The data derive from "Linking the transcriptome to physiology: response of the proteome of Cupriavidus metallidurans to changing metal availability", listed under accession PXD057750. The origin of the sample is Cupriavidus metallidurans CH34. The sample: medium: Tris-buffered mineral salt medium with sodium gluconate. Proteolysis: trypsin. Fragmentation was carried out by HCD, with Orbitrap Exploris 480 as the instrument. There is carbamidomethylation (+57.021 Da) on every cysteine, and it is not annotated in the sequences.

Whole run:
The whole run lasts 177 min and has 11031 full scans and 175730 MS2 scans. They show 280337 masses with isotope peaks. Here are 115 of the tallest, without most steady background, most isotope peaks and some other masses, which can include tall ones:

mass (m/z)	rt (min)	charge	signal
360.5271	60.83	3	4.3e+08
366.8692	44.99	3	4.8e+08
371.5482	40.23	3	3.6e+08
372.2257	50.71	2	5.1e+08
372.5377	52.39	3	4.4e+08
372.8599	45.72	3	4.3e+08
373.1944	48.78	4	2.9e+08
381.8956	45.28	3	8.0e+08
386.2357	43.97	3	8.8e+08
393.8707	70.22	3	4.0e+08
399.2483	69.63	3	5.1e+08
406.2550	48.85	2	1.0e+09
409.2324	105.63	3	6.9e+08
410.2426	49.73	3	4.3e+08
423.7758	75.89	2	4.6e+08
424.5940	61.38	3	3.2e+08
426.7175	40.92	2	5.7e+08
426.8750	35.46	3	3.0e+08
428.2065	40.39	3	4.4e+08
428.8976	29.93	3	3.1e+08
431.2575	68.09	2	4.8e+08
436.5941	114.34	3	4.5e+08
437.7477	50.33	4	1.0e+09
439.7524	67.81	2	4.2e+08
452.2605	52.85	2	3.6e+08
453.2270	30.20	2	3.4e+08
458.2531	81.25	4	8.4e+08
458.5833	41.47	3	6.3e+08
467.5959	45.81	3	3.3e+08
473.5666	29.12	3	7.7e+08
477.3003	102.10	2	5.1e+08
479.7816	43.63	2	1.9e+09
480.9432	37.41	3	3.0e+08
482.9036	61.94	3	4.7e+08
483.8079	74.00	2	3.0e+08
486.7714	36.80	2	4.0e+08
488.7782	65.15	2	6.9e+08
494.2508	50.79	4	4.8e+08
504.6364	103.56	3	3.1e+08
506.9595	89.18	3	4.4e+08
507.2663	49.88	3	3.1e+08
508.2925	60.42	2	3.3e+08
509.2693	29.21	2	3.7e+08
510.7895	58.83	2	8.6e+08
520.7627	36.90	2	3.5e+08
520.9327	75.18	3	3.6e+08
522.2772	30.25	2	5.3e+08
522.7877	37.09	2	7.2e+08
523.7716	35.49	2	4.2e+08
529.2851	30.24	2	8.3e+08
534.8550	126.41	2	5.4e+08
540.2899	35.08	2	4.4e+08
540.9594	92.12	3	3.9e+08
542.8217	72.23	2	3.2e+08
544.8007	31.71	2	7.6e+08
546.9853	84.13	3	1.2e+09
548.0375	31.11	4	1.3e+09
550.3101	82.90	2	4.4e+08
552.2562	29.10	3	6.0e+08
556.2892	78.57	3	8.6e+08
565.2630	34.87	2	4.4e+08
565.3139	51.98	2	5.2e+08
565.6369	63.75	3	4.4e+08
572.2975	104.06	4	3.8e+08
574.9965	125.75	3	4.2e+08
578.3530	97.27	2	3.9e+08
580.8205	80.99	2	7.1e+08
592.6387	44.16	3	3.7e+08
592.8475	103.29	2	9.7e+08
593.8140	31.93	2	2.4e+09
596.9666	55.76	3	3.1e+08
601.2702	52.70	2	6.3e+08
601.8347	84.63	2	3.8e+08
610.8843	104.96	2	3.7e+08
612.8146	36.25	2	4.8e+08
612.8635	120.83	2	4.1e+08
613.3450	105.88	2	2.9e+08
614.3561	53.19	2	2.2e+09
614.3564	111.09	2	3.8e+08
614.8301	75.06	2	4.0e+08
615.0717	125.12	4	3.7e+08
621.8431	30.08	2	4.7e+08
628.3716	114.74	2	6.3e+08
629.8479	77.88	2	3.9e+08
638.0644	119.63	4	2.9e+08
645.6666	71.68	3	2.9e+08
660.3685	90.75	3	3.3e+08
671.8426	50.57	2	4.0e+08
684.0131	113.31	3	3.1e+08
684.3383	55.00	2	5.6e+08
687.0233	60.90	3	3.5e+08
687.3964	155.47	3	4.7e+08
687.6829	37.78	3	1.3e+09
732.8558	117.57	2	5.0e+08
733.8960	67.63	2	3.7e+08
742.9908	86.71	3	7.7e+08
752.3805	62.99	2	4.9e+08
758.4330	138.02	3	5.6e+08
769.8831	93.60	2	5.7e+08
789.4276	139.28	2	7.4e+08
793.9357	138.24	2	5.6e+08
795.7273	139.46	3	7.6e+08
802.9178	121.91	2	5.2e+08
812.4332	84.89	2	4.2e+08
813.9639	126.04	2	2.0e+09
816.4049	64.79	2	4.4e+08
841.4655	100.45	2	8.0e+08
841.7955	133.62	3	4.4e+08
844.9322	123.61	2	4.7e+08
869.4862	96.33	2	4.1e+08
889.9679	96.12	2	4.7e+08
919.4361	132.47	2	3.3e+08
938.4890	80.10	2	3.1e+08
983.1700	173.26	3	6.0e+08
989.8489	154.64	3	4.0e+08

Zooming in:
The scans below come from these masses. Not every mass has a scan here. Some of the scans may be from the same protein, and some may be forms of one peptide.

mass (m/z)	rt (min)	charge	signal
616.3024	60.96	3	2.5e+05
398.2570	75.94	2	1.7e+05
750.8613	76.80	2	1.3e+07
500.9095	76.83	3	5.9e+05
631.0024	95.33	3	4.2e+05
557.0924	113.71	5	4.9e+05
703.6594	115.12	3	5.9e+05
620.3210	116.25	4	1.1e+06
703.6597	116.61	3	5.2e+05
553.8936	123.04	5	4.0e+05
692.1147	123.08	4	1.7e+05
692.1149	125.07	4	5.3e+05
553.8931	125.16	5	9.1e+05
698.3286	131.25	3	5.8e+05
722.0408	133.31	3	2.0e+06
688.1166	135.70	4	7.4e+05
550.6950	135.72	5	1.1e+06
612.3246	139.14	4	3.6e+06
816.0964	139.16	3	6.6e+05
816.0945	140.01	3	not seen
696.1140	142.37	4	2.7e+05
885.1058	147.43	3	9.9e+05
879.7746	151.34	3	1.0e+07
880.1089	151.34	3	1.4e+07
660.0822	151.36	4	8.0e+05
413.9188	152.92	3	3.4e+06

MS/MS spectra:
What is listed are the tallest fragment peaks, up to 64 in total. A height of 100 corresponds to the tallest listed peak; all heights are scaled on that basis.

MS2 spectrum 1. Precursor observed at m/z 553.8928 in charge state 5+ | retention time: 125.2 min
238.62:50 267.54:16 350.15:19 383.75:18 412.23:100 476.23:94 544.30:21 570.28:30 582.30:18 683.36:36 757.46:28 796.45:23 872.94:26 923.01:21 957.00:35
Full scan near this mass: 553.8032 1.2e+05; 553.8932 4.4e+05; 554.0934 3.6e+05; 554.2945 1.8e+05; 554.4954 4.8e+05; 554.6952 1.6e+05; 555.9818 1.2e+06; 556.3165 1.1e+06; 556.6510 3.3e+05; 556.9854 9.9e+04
Assignment: FREHILPDQIHMLNVSFLVPGM[Oxidation]R, highly likely, 90%
Annotated peaks: 412.23 y4-CH4SO, 476.23 y4, 238.62 y4²⁺, 683.36 b5, 957.00 b16-H2O²⁺, 570.28 b4, 872.94 b14²⁺, 796.45 b6, 544.30 b13³⁺, 582.30 b14³⁺

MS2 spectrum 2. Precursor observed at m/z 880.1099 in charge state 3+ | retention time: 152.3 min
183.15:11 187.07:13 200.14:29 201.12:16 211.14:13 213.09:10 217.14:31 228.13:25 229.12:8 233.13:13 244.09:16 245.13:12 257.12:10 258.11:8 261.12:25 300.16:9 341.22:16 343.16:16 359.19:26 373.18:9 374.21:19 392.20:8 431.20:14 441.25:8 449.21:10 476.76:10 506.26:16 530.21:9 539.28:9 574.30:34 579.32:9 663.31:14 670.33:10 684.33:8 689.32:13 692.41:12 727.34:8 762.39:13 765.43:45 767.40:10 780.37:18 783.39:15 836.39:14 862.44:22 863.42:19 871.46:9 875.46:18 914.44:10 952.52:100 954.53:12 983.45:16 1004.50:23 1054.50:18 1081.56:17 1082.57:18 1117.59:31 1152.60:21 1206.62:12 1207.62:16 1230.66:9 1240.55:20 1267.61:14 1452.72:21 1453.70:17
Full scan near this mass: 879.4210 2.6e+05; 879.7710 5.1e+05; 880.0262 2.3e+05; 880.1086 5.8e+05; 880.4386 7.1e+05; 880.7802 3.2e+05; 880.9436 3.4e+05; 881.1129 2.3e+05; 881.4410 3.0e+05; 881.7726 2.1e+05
Assignment: MLGGDPIVMATVGQDAEPYLQYLR as its M+1 isotope, almost certain, 99%
Annotated peaks: 952.52 y7, 217.14 a2, 228.13 internal LGG, 862.44 y15²⁺, 1452.72 y12, 1152.60 y9, 374.21 internal PYL, 1082.57 y19²⁺, 1081.56 y8, 343.16 internal LGGD, 783.39 b8, 1267.61 y10, 692.41 y5, 245.13 b2, 914.44 b9, 767.40 y13-H2O²⁺, 476.76 y7²⁺, 579.32 y4, 441.25 internal PIVM, 684.33 b7

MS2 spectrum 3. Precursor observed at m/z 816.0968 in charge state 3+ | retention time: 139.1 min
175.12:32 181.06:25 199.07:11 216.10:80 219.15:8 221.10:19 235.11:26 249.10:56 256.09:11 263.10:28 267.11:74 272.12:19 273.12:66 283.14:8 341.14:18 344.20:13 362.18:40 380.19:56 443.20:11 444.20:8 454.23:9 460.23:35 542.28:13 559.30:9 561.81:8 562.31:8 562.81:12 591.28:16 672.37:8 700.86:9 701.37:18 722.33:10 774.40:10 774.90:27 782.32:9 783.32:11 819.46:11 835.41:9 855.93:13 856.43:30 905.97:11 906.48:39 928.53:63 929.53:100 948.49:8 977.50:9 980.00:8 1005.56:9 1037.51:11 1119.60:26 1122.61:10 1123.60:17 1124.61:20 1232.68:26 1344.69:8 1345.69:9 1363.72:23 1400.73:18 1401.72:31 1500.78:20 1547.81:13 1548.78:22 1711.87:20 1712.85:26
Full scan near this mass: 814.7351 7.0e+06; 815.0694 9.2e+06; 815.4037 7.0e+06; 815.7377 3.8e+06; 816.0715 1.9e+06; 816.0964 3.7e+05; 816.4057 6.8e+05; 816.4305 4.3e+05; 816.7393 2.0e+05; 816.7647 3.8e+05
Assignment: EHILPDQIHMLNVSFLVPGMR, almost certain, 99%
Annotated peaks: 267.11 b2, 380.19 b3, 249.10 b2-H2O, 362.18 b3-H2O, 906.48 y8, 460.23 y4, 175.12 y1, 1232.68 y11, 1119.60 y10, 1363.72 y12, 1500.78 y13, 341.14 internal PDQ, 542.28 b9²⁺, 443.20 y4-NH3, 819.46 y7, 454.23 internal LPDQ, 977.50 y17²⁺, 559.30 y5, 1005.56 y9

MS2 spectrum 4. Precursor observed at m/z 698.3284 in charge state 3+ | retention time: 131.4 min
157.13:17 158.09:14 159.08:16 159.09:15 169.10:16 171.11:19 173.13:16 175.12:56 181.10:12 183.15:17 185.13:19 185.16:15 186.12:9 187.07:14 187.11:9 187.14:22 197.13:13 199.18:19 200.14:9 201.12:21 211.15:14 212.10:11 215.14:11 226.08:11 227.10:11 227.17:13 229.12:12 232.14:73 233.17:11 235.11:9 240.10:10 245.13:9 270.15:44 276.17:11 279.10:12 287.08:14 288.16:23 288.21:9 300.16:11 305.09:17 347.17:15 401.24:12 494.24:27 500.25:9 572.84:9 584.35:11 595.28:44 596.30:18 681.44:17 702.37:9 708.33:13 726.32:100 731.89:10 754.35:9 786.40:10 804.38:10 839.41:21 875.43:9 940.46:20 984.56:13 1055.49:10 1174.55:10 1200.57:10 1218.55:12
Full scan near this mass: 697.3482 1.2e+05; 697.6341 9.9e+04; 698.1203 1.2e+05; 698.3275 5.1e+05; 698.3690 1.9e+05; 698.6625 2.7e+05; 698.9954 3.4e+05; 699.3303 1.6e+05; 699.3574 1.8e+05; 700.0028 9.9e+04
Assignment: SSLICGSVAYDTIMTFDGR, almost certain, 99%
Annotated peaks: 726.32 y6, 232.14 y2, 175.12 y1, 270.15 b3-H2O, 595.28 y5, 494.24 y4, 288.16 b3, 187.14 internal TI-CO, 201.12 internal SL, 839.41 y7, 940.46 y8, 171.11 internal VA, 199.18 internal LI-CO, 305.09 internal CGS, 173.13 internal SL-CO, 169.10 internal SV-H2O, 347.17 y3, 287.08 internal CGS-H2O, 158.09 y1-NH3, 197.13 internal TI-H2O, 708.33 y6-H2O, 227.17 internal LI, 279.10 internal YD, 401.24 b4, 1218.55 y10, 215.14 internal TI, 786.40 b8-H2O, 804.38 b8, 1055.49 y9, 875.43 b9, 187.11 internal SV, 235.11 internal AY

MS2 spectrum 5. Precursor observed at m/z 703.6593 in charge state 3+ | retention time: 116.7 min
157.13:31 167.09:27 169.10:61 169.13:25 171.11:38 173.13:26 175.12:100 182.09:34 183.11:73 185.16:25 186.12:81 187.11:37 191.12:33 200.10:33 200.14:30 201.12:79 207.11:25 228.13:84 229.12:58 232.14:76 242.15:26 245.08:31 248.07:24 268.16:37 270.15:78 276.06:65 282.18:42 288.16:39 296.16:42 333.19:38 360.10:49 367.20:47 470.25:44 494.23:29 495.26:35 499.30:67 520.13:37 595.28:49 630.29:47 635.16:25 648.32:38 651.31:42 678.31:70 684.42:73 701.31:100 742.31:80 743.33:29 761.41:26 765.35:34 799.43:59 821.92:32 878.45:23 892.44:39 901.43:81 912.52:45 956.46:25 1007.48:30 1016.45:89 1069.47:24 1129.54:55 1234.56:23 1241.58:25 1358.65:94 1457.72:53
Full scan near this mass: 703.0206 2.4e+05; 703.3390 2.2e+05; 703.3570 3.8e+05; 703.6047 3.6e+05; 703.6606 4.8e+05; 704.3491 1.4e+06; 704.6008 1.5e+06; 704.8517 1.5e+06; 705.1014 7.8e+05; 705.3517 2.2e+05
Against scan 4, this peptide measures about 15.99 Da heavier. The peaks in common include scan 4's b3, y1, y2, y4 and y5. Moved by the same mass: scan 4's y6 to 742.31, y8 to 956.46, y10 to 1234.56.
Assignment: SSLICGSVAYDTIM[Oxidation]TFDGR, highly likely, 90%
Annotated peaks: 175.12 y1, 742.31 y6, 270.15 b3-H2O, 232.14 y2, 595.28 y5, 288.16 b3, 1007.48 y9-CH4SO, 494.23 y4, 956.46 y8, 1241.58 y11-CH4SO, 1234.56 y10

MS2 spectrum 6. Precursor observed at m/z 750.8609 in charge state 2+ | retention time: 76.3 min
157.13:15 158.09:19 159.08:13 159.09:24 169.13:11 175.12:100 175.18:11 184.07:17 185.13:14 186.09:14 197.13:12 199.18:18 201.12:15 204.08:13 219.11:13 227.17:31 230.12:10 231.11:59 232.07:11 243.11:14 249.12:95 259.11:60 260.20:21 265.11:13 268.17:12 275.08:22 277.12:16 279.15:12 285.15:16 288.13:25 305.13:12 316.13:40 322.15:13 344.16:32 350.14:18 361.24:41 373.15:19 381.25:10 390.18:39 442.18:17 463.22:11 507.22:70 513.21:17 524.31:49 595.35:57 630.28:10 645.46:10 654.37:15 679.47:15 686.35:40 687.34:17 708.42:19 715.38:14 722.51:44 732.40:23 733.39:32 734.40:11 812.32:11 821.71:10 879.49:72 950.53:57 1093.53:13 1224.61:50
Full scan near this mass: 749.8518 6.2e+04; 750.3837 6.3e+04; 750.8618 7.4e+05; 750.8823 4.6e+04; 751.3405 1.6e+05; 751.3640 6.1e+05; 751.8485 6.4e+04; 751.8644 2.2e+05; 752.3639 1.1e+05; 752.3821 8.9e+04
Assignment: EFGGCAGNIAYTLK, almost certain, 99%
Annotated peaks: 249.12 a2, 879.49 y8, 259.11 b2-H2O, 595.35 y5, 950.53 y9, 1224.61 y12, 524.31 y4, 361.24 y3, 316.13 b3-H2O, 686.35 y13²⁺, 275.08 internal GGC, 260.20 y2, 373.15 b4-H2O, 708.42 y6, 277.12 b2, 285.15 internal GNI, 243.11 internal AGN, 1093.53 y10-NH3

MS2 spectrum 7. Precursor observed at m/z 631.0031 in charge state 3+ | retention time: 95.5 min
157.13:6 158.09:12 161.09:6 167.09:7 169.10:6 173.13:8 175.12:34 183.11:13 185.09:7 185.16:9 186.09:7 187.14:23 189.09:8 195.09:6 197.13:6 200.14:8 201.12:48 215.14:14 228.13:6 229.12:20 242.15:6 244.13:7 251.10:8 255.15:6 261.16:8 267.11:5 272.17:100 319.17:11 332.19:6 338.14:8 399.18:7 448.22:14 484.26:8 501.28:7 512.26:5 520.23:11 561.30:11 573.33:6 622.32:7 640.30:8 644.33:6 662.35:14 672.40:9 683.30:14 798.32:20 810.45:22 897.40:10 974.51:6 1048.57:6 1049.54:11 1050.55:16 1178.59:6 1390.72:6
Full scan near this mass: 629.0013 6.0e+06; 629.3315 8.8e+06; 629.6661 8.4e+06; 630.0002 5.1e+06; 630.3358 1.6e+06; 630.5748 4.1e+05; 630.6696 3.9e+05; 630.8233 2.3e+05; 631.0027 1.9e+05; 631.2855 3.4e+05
Assignment: no reliable match

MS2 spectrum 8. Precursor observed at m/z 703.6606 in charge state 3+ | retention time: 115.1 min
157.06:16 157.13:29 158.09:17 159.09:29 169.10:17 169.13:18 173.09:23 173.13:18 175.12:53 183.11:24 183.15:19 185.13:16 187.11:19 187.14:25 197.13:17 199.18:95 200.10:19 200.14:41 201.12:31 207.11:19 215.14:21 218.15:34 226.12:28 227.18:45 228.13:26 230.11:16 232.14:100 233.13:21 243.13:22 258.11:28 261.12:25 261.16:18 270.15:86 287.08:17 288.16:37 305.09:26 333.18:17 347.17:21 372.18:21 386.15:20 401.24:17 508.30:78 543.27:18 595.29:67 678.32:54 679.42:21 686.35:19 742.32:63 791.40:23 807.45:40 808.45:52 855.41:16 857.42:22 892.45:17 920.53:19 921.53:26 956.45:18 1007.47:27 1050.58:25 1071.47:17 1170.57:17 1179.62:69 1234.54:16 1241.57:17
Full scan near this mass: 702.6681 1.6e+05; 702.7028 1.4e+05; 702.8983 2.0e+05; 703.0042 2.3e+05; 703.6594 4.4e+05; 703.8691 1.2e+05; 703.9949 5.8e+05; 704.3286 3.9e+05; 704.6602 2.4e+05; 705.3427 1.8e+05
Same precursor as scan 5, but 2 min earlier. Recurring here: that scan's b3, y1, y2, y5, y6, y8 and y10.
Assignment: SSLICGSVAYDTIM[Oxidation]TFDGR, almost certain, 99%
Annotated peaks: 232.14 y2, 270.15 b3-H2O, 595.29 y5, 742.32 y6, 678.32 y6-CH4SO, 175.12 y1, 288.16 b3, 305.09 internal CGS, 791.40 y7-CH4SO, 857.42 b9-H2O, 347.17 y3, 543.27 b5-H2O, 956.45 y8, 892.45 y8-CH4SO, 158.09 y1-NH3, 1071.47 y9, 287.08 internal CGS-H2O, 401.24 b4, 1241.57 y11-CH4SO, 855.41 y7, 157.06 b2-H2O, 1234.54 y10

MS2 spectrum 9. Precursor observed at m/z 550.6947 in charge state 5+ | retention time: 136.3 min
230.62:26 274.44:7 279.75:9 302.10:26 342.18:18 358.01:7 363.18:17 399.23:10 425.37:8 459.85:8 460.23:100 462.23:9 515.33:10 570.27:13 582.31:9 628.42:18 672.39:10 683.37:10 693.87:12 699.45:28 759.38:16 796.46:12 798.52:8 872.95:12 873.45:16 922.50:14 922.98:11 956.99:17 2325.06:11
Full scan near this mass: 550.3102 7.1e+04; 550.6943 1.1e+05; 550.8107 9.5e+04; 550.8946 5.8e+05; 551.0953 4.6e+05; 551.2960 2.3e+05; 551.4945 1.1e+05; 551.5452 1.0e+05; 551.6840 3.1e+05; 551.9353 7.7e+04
Compared with scan 1, this peptide measures about 15.99 Da lighter. Shared peaks include that scan's b4, b5, b6, b14²⁺ and b14³⁺. Shifted by that mass, divided by the ion's charge: scan 1's y4 to 460.23, y4²⁺ to 230.62.
Assignment: FREHILPDQIHMLNVSFLVPGMR, highly likely, 90%
Annotated peaks: 460.23 y4, 230.62 y4²⁺, 342.18 b5²⁺, 956.99 b16-H2O²⁺, 363.18 y3, 873.45 b14²⁺ iso1, 759.38 b12²⁺, 922.50 b15²⁺, 570.27 b4, 693.87 b11²⁺, 796.46 b6, 872.95 b14²⁺, 683.37 b5, 672.39 y6, 582.31 b14³⁺

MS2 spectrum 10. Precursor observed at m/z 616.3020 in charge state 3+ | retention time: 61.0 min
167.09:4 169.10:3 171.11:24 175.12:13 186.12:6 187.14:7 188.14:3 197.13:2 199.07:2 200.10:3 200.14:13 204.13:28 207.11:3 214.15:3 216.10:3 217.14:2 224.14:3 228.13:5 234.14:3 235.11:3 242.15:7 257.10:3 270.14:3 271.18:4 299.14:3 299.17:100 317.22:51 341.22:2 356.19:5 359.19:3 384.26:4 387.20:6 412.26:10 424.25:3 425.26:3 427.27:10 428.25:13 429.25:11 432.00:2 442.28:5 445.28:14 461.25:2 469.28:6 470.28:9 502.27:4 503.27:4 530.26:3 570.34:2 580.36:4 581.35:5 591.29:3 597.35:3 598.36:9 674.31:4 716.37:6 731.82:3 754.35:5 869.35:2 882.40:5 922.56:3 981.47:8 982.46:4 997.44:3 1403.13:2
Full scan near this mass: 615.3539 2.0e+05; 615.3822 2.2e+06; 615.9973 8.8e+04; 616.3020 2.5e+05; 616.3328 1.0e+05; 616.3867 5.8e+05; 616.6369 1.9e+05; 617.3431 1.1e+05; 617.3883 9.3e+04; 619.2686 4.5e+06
Assignment: no reliable match

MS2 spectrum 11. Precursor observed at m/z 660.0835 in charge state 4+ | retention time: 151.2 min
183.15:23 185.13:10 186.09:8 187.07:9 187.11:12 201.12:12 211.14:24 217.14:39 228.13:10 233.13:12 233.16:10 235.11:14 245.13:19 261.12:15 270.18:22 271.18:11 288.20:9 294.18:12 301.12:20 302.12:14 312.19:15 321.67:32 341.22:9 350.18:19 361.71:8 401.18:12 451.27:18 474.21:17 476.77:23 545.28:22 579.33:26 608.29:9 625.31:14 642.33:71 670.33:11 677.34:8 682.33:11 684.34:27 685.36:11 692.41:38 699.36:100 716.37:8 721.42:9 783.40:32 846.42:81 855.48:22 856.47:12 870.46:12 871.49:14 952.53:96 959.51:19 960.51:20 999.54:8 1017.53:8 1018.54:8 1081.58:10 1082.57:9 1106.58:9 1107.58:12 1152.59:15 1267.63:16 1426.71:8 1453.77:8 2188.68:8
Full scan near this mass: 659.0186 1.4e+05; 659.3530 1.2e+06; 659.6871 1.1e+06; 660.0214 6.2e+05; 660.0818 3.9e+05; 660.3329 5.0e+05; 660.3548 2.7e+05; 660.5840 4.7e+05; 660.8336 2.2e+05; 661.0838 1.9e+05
Assignment: MLGGDPIVMATVGQDAEPYLQYLR, almost certain, 99%
Annotated peaks: 952.53 y7, 217.14 a2, 692.41 y5, 783.40 b8, 684.34 b7, 579.33 y4, 476.77 y7²⁺, 855.48 y6, 301.12 internal GQD, 245.13 b2, 451.27 y3, 474.21 b5, 1267.63 y10, 1152.59 y9, 625.31 y10-H2O²⁺, 271.18 y2-NH3, 228.13 internal LGG, 1081.58 y8, 1082.57 y19²⁺, 288.20 y2

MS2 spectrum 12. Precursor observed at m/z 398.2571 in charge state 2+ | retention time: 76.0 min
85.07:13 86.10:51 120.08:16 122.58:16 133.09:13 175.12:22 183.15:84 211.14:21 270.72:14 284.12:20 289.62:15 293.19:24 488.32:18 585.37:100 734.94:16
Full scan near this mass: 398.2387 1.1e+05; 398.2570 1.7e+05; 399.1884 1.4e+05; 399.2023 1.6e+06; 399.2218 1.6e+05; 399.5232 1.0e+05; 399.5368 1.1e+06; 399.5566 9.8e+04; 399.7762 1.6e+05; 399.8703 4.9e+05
Assignment: none found

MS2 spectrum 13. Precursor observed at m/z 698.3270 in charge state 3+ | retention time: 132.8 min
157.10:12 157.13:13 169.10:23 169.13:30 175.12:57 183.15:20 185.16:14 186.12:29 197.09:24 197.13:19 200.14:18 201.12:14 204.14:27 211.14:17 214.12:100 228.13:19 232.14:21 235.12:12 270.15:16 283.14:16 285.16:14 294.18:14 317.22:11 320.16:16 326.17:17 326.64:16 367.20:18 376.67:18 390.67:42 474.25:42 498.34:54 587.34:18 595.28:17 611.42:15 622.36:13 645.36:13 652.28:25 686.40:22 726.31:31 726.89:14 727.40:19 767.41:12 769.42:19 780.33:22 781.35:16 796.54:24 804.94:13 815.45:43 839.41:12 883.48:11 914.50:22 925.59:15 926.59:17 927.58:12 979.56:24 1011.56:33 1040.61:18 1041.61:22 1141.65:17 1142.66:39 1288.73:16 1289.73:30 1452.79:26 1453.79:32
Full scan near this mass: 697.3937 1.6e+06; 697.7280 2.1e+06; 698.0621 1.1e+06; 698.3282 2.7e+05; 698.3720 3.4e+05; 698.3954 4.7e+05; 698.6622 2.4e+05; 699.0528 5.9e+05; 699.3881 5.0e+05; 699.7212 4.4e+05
The same precursor as scan 4. Shared peaks include that scan's y1, y2, y5 and y7.
Assignment: SSLICGSVAYDTIMTFDGR, highly likely, 90%
Annotated peaks: 175.12 y1, 232.14 y2, 595.28 y5, 270.15 b3-H2O, 839.41 y7
Likely interfering peptide: VNLGVGVYFTDEGKIPLLR [z=3] - 214.12 b2, 498.34 y4, 611.42 y5, 796.54 y7, 1040.61 y9, 1141.65 y10, 1288.73 y11

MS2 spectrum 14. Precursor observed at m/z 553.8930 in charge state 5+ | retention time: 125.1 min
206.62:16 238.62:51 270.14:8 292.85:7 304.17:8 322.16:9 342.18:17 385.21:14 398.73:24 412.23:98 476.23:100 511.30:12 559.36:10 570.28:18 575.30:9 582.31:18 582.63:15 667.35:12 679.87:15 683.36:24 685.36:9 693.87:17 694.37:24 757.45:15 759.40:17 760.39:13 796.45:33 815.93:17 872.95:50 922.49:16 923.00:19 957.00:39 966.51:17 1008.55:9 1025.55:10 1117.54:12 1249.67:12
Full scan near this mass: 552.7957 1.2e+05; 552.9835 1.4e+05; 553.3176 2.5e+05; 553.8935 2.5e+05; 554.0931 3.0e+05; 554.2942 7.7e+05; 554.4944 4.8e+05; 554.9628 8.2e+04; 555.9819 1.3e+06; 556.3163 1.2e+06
The same precursor as scan 1 and at about the same time. The peaks in common include scan 1's b4, b5, b6, b14²⁺, b14³⁺, y4 and y4²⁺.
Assignment: FREHILPDQIHMLNVSFLVPGM[Oxidation]R, almost certain, 99%
Annotated peaks: 476.23 y4, 412.23 y4-CH4SO, 238.62 y4²⁺, 872.95 b14²⁺, 957.00 b16-H2O²⁺, 796.45 b6, 694.37 b11²⁺ iso1, 398.73 b6²⁺, 683.36 b5, 582.31 b14³⁺, 570.28 b4, 342.18 b5²⁺, 759.40 b12²⁺, 815.93 b13²⁺, 693.87 b11²⁺, 206.62 y4-CH4SO²⁺, 922.49 y8, 511.30 y5-CH4SO, 1249.67 b10, 322.16 y2, 575.30 y5, 685.36 b11-NH3²⁺, 304.17 b2

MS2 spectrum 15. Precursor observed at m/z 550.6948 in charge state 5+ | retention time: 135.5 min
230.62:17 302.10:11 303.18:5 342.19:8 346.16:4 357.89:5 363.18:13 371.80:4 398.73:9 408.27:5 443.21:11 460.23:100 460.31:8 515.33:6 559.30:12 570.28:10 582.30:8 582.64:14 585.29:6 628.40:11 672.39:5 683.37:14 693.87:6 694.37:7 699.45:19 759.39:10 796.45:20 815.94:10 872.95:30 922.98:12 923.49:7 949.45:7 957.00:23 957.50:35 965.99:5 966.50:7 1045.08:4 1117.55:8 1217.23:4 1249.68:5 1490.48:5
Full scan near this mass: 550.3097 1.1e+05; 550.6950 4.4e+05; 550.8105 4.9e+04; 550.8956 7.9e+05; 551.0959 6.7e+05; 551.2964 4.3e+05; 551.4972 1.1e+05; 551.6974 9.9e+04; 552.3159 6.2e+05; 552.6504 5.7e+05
Same precursor as scan 9. Shared peaks include that scan's b11²⁺, b12²⁺, b14²⁺, b14³⁺, y3, y4, y4²⁺ and y6.
Assignment: FREHILPDQIHMLNVSFLVPGMR, almost certain, 99%
Annotated peaks: 460.23 y4, 957.50 b16-NH3²⁺, 872.95 b14²⁺, 957.00 b16-H2O²⁺, 796.45 b6, 230.62 y4²⁺, 683.37 b5, 582.64 b14³⁺ iso1, 363.18 y3, 559.30 y5, 443.21 y4-NH3, 759.39 b12²⁺, 815.94 b13²⁺, 570.28 b4, 398.73 b6²⁺, 582.30 b14³⁺, 342.19 b5²⁺, 966.50 b16²⁺ iso1, 694.37 b11²⁺ iso1, 693.87 b11²⁺, 672.39 y6, 1249.68 b10, 965.99 b16²⁺, 346.16 y3-NH3

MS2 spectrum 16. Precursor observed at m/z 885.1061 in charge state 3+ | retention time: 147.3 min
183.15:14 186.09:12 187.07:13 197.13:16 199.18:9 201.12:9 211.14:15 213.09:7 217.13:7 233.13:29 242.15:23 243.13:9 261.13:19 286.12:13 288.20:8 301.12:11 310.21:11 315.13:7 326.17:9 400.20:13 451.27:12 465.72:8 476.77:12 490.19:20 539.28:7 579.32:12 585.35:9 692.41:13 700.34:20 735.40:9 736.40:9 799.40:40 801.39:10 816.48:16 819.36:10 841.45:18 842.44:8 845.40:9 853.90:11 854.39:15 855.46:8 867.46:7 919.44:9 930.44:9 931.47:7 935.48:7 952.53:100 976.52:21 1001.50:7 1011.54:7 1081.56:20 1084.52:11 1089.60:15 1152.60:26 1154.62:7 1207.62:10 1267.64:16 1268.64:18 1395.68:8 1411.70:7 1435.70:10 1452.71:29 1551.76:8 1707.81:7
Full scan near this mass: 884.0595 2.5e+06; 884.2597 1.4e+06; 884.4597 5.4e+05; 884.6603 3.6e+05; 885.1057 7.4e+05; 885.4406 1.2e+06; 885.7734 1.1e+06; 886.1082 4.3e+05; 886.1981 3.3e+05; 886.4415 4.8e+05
Compared with scan 11, this peptide measures about 15.99 Da heavier. Shared peaks include scan 11's y4, y5, y6, y7, y7²⁺, y8, y9 and y10. Shifted by that mass: scan 11's b2 to 261.13, b5 to 490.19, b7 to 700.34, b8 to 799.40.
Assignment: M[Oxidation]LGGDPIVMATVGQDAEPYLQYLR, almost certain, 99%
Annotated peaks: 952.53 y7, 799.40 b8, 233.13 a2, 1452.71 y12, 1152.60 y9, 242.15 internal LQ, 700.34 b7, 490.19 b5, 1081.56 y8, 261.13 b2, 1268.64 y10 iso1, 1267.64 y10, 197.13 b2-CH4SO, 211.14 internal PI, 183.15 internal PI-CO, 187.07 internal DA, 692.41 y5, 451.27 y3, 476.77 y7²⁺, 186.09 internal GQ, 579.32 y4, 301.12 internal GQD, 1084.52 b11-H2O, 310.21 internal PIV, 1435.70 y12-NH3, 930.44 b9, 326.17 internal DPI, 201.12 internal TV, 919.44 y16-NH3²⁺, 288.20 y2, 1395.68 y11, 1551.76 y13, 855.46 y6, 935.48 y7-NH3, 1001.50 b10, 315.13 internal QDA, 213.09 internal DP

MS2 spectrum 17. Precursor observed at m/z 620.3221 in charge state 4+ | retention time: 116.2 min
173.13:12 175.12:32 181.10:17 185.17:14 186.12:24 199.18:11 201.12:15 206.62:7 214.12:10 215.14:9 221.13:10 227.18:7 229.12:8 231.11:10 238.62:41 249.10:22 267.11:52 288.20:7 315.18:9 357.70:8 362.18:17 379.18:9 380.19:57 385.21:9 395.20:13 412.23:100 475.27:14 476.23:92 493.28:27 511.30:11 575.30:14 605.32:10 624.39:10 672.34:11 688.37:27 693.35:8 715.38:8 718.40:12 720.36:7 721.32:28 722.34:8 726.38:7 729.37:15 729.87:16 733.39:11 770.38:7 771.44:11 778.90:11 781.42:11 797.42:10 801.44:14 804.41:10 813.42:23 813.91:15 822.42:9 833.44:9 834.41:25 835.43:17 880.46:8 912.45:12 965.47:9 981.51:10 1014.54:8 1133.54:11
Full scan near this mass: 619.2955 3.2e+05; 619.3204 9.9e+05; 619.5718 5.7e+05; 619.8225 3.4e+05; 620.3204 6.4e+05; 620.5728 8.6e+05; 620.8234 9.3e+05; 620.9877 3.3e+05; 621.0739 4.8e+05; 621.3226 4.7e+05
Compared with scan 3, the neutral mass is about 31.99 Da heavier. Shared peaks include that scan's b2, b3 and y1.
Assignment: EHILPDQIHM[Oxidation]LNVSFLVPGM[Oxidation]R, almost certain, 99%
Annotated peaks: 412.23 y4-CH4SO, 476.23 y4, 380.19 b3, 267.11 b2, 238.62 y4²⁺, 175.12 y1, 493.28 b4, 186.12 internal NV-CO, 813.42 b14-H2O²⁺, 249.10 b2-H2O, 362.18 b3-H2O, 729.87 b12²⁺ iso1, 813.91 b14-NH3²⁺, 729.37 b12²⁺, 475.27 b4-H2O, 575.30 y5, 511.30 y5-CH4SO, 778.90 b13²⁺, 672.34 b11²⁺, 199.18 internal IL-CO, 624.39 y6-CH4SO, 214.12 internal NV, 315.18 y3-CH4SO, 822.42 b14²⁺, 379.18 y3, 720.36 b12-H2O²⁺, 206.62 y4-CH4SO²⁺, 770.38 b13-NH3²⁺, 227.18 internal IL

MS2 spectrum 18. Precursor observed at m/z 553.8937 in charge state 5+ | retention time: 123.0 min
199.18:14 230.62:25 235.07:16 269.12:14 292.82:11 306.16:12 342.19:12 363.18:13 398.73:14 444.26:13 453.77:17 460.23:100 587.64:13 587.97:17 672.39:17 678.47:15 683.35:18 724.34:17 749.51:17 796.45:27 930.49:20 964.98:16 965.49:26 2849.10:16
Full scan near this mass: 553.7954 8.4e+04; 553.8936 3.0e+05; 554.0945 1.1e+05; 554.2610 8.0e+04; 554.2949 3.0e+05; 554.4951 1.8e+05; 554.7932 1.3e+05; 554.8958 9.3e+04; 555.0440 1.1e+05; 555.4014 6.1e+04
Same precursor as scan 14, but 2 min earlier. A modification may sit on another residue here, which would move the fragments between the two sites. Shared peaks include that scan's b5, b5²⁺, b6 and b6²⁺.
Assignment: FREHILPDQIHM[Oxidation]LNVSFLVPGMR, highly likely, 90%
Annotated peaks: 460.23 y4, 796.45 b6, 965.49 b16-NH3²⁺, 230.62 y4²⁺, 930.49 b15²⁺, 683.35 b5, 672.39 y6, 587.97 b14³⁺ iso1, 964.98 b16-H2O²⁺, 398.73 b6²⁺, 363.18 y3, 587.64 b14³⁺, 306.16 y2, 342.19 b5²⁺

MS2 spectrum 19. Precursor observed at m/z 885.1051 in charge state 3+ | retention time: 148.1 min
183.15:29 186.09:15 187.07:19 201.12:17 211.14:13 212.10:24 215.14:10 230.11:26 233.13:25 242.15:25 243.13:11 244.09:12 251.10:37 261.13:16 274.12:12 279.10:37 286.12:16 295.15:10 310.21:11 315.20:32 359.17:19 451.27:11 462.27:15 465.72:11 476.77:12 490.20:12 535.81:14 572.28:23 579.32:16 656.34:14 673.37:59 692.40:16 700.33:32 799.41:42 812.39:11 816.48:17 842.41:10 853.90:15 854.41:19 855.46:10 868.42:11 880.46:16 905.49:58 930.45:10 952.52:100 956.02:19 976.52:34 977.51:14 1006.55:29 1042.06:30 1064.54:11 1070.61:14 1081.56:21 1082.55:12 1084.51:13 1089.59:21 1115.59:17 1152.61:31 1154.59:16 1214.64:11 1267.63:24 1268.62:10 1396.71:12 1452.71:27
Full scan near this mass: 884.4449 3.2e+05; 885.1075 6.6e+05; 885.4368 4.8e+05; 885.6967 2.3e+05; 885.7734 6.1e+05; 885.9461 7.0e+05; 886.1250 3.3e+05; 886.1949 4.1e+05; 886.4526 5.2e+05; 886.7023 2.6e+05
Same precursor as scan 16. Recurring here: scan 16's y5, y6, y7, y7²⁺, y8, y9, y10 and y12.
Assignment: M[Oxidation]LGGDPIVMATVGQDAEPYLQYLR, almost certain, 99%
Annotated peaks: 952.52 y7, 799.41 b8, 700.33 b7, 1152.61 y9, 1452.71 y12, 233.13 a2, 1267.63 y10, 1081.56 y8, 692.40 y5, 261.13 b2, 579.32 y4, 1084.51 b11-H2O, 1082.55 y19²⁺, 490.20 b5, 476.77 y7²⁺, 310.21 internal PIV, 451.27 y3, 1064.54 y8-NH3, 930.45 b9, 855.46 y6

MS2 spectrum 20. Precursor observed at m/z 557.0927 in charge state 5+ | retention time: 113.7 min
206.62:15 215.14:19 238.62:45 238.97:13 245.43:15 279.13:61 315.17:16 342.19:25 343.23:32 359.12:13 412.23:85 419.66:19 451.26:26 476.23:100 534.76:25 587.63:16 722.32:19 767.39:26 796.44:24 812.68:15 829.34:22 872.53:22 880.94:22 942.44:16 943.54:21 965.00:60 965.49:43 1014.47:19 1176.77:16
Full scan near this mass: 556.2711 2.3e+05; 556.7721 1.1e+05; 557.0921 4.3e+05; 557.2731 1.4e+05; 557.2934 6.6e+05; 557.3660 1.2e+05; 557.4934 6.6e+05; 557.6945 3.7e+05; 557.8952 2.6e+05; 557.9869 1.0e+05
Against scan 18, the neutral mass is about 15.99 Da heavier. The peaks in common include scan 18's b5²⁺, b6 and b14³⁺. Moved by the same mass, divided by the ion's charge: that scan's y4 to 476.23, y4²⁺ to 238.62.
Assignment: FREHILPDQIHM[Oxidation]LNVSFLVPGM[Oxidation]R, about even, 60%
Annotated peaks: 476.23 y4, 412.23 y4-CH4SO, 965.00 b16-H2O²⁺, 238.62 y4²⁺, 965.49 b16-NH3²⁺, 767.39 b12²⁺, 342.19 b5²⁺, 796.44 b6, 880.94 b14²⁺, 587.63 b14³⁺

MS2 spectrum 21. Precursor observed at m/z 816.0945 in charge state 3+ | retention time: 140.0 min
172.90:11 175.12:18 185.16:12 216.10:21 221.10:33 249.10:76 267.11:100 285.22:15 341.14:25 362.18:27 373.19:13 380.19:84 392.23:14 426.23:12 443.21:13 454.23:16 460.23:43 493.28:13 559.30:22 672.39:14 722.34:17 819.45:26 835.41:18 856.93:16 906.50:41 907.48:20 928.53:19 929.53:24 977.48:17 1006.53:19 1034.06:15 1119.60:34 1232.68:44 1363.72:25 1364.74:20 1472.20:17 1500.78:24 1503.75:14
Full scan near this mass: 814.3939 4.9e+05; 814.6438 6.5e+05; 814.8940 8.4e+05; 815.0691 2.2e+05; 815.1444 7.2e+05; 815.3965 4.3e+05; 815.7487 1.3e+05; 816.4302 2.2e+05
Same precursor as scan 3. The peaks in common include scan 3's y4, y5, y7, y8, y10, y11, y12 and y13.
Assignment: EHILPDQIHMLNVSFLVPGMR, almost certain, 99%
Annotated peaks: 267.11 b2, 380.19 b3, 249.10 b2-H2O, 1232.68 y11, 460.23 y4, 906.50 y8, 1119.60 y10, 362.18 b3-H2O, 819.45 y7, 341.14 internal PDQ, 1363.72 y12, 1500.78 y13, 559.30 y5, 175.12 y1, 454.23 internal LPDQ, 1034.06 y18²⁺, 672.39 y6, 493.28 b4, 443.21 y4-NH3

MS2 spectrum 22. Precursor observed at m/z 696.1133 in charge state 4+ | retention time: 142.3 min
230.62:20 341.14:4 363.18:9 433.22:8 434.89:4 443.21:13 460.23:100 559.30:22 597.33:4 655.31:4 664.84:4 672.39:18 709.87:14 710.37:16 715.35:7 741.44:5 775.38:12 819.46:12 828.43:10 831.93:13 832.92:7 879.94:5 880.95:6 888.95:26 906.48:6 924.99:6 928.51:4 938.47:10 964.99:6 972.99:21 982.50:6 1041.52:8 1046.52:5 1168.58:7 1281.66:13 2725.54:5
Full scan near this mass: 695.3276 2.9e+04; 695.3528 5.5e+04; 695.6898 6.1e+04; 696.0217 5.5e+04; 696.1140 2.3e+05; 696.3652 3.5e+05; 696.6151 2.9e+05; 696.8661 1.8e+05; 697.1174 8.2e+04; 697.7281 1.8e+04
Assignment: no confident match

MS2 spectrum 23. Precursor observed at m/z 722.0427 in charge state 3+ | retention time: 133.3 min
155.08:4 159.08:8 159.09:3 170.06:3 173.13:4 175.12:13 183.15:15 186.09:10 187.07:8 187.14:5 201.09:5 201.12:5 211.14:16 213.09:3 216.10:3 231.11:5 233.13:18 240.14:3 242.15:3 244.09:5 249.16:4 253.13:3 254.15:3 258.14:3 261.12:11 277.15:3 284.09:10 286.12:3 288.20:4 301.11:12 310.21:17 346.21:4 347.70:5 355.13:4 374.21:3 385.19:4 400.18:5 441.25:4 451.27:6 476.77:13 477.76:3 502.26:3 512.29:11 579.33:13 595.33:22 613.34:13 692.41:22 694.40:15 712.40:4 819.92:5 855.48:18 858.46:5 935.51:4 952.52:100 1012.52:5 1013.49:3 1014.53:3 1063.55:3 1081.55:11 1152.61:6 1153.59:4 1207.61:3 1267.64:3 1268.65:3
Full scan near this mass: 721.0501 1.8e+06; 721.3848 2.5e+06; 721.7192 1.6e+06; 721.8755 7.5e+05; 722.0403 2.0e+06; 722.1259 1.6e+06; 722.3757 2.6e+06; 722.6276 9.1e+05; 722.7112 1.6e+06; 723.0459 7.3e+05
Relative to scan 11, this peptide measures about 473.20 Da lighter. Shared peaks include that scan's y3, y4, y5, y6, y7, y7²⁺, y9 and y10. Shifted by that mass: scan 11's b7 to 211.14 (b2 here).
Assignment: PIVMATVGQDAEPYLQYLR, almost certain, 99%
Annotated peaks: 952.52 y7, 692.41 y5, 595.33 b6-H2O, 233.13 internal PY-CO, 855.48 y6, 310.21 b3, 211.14 b2, 183.15 a2, 694.40 b7-H2O, 175.12 y1, 579.33 y4, 613.34 b6, 476.77 y7²⁺, 301.11 internal GQD, 261.12 internal PY, 512.29 b5, 1081.55 y8, 186.09 internal GQ, 187.07 internal DA, 159.08 internal DA-CO, 451.27 y3, 1152.61 y9, 1012.52 b10, 244.09 internal QD, 400.18 internal VGQD, 201.12 internal TV, 201.09 internal AE, 712.40 b7, 288.20 y2, 441.25 b4, 173.13 internal TV-CO, 935.51 y7-NH3, 249.16 internal YL-CO, 258.14 internal TVG, 502.26 internal PYLQ, 1268.65 y10 iso1, 1063.55 y8-H2O, 240.14 internal TVG-H2O, 374.21 internal PYL, 277.15 internal YL, 1267.64 y10, 242.15 internal LQ, 216.10 internal QD-CO

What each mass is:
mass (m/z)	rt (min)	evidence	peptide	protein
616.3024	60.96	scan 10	unassigned	-
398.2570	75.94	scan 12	unassigned	-
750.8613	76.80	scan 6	EFGGCAGNIAYTLK	Carbohydrate kinase, PfkB family (Q1LIT5)
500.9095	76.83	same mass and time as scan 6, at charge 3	EFGGCAGNIAYTLK	Carbohydrate kinase, PfkB family (Q1LIT5)
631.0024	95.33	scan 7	unassigned	-
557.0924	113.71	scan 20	FREHILPDQIHM[Oxidation]LNVSFLVPGM[Oxidation]R (uncertain)	Carbohydrate kinase, PfkB family (Q1LIT5), if the peptide is right
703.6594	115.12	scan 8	SSLICGSVAYDTIM[Oxidation]TFDGR	Carbohydrate kinase, PfkB family (Q1LIT5)
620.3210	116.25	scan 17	EHILPDQIHM[Oxidation]LNVSFLVPGM[Oxidation]R	Carbohydrate kinase, PfkB family (Q1LIT5)
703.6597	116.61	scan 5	SSLICGSVAYDTIM[Oxidation]TFDGR	Carbohydrate kinase, PfkB family (Q1LIT5)
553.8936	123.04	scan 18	FREHILPDQIHM[Oxidation]LNVSFLVPGMR	Carbohydrate kinase, PfkB family (Q1LIT5)
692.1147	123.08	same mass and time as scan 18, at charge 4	FREHILPDQIHM[Oxidation]LNVSFLVPGMR	Carbohydrate kinase, PfkB family (Q1LIT5)
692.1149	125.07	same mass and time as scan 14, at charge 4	FREHILPDQIHMLNVSFLVPGM[Oxidation]R	Carbohydrate kinase, PfkB family (Q1LIT5)
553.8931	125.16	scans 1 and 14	FREHILPDQIHMLNVSFLVPGM[Oxidation]R	Carbohydrate kinase, PfkB family (Q1LIT5)
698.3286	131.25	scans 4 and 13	SSLICGSVAYDTIMTFDGR	Carbohydrate kinase, PfkB family (Q1LIT5)
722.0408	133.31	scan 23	PIVMATVGQDAEPYLQYLR	Carbohydrate kinase, PfkB family (Q1LIT5)
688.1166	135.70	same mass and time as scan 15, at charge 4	FREHILPDQIHMLNVSFLVPGMR	Carbohydrate kinase, PfkB family (Q1LIT5)
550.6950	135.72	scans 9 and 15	FREHILPDQIHMLNVSFLVPGMR	Carbohydrate kinase, PfkB family (Q1LIT5)
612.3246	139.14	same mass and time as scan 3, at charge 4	EHILPDQIHMLNVSFLVPGMR	Carbohydrate kinase, PfkB family (Q1LIT5)
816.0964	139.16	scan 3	EHILPDQIHMLNVSFLVPGMR	Carbohydrate kinase, PfkB family (Q1LIT5)
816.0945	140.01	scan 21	EHILPDQIHMLNVSFLVPGMR	Carbohydrate kinase, PfkB family (Q1LIT5)
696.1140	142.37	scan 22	unassigned	-
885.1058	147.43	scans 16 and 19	M[Oxidation]LGGDPIVMATVGQDAEPYLQYLR	Carbohydrate kinase, PfkB family (Q1LIT5)
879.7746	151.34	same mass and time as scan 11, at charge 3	MLGGDPIVMATVGQDAEPYLQYLR	Carbohydrate kinase, PfkB family (Q1LIT5)
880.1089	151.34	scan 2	MLGGDPIVMATVGQDAEPYLQYLR as its M+1 isotope	Carbohydrate kinase, PfkB family (Q1LIT5)
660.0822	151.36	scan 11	MLGGDPIVMATVGQDAEPYLQYLR	Carbohydrate kinase, PfkB family (Q1LIT5)
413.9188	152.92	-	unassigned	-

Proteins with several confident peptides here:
- Scans 1, 2, 3, 4, 5, 6, 8, 9, 11, 13, 14, 15, 16, 17, 18, 19, 21 and 23: 6 peptides of Carbohydrate kinase, PfkB family (Rmet_3069, Q1LIT5). These scans cover residues 2-43 and 45-82 of its 315 residues. Scan 20 may belong here too.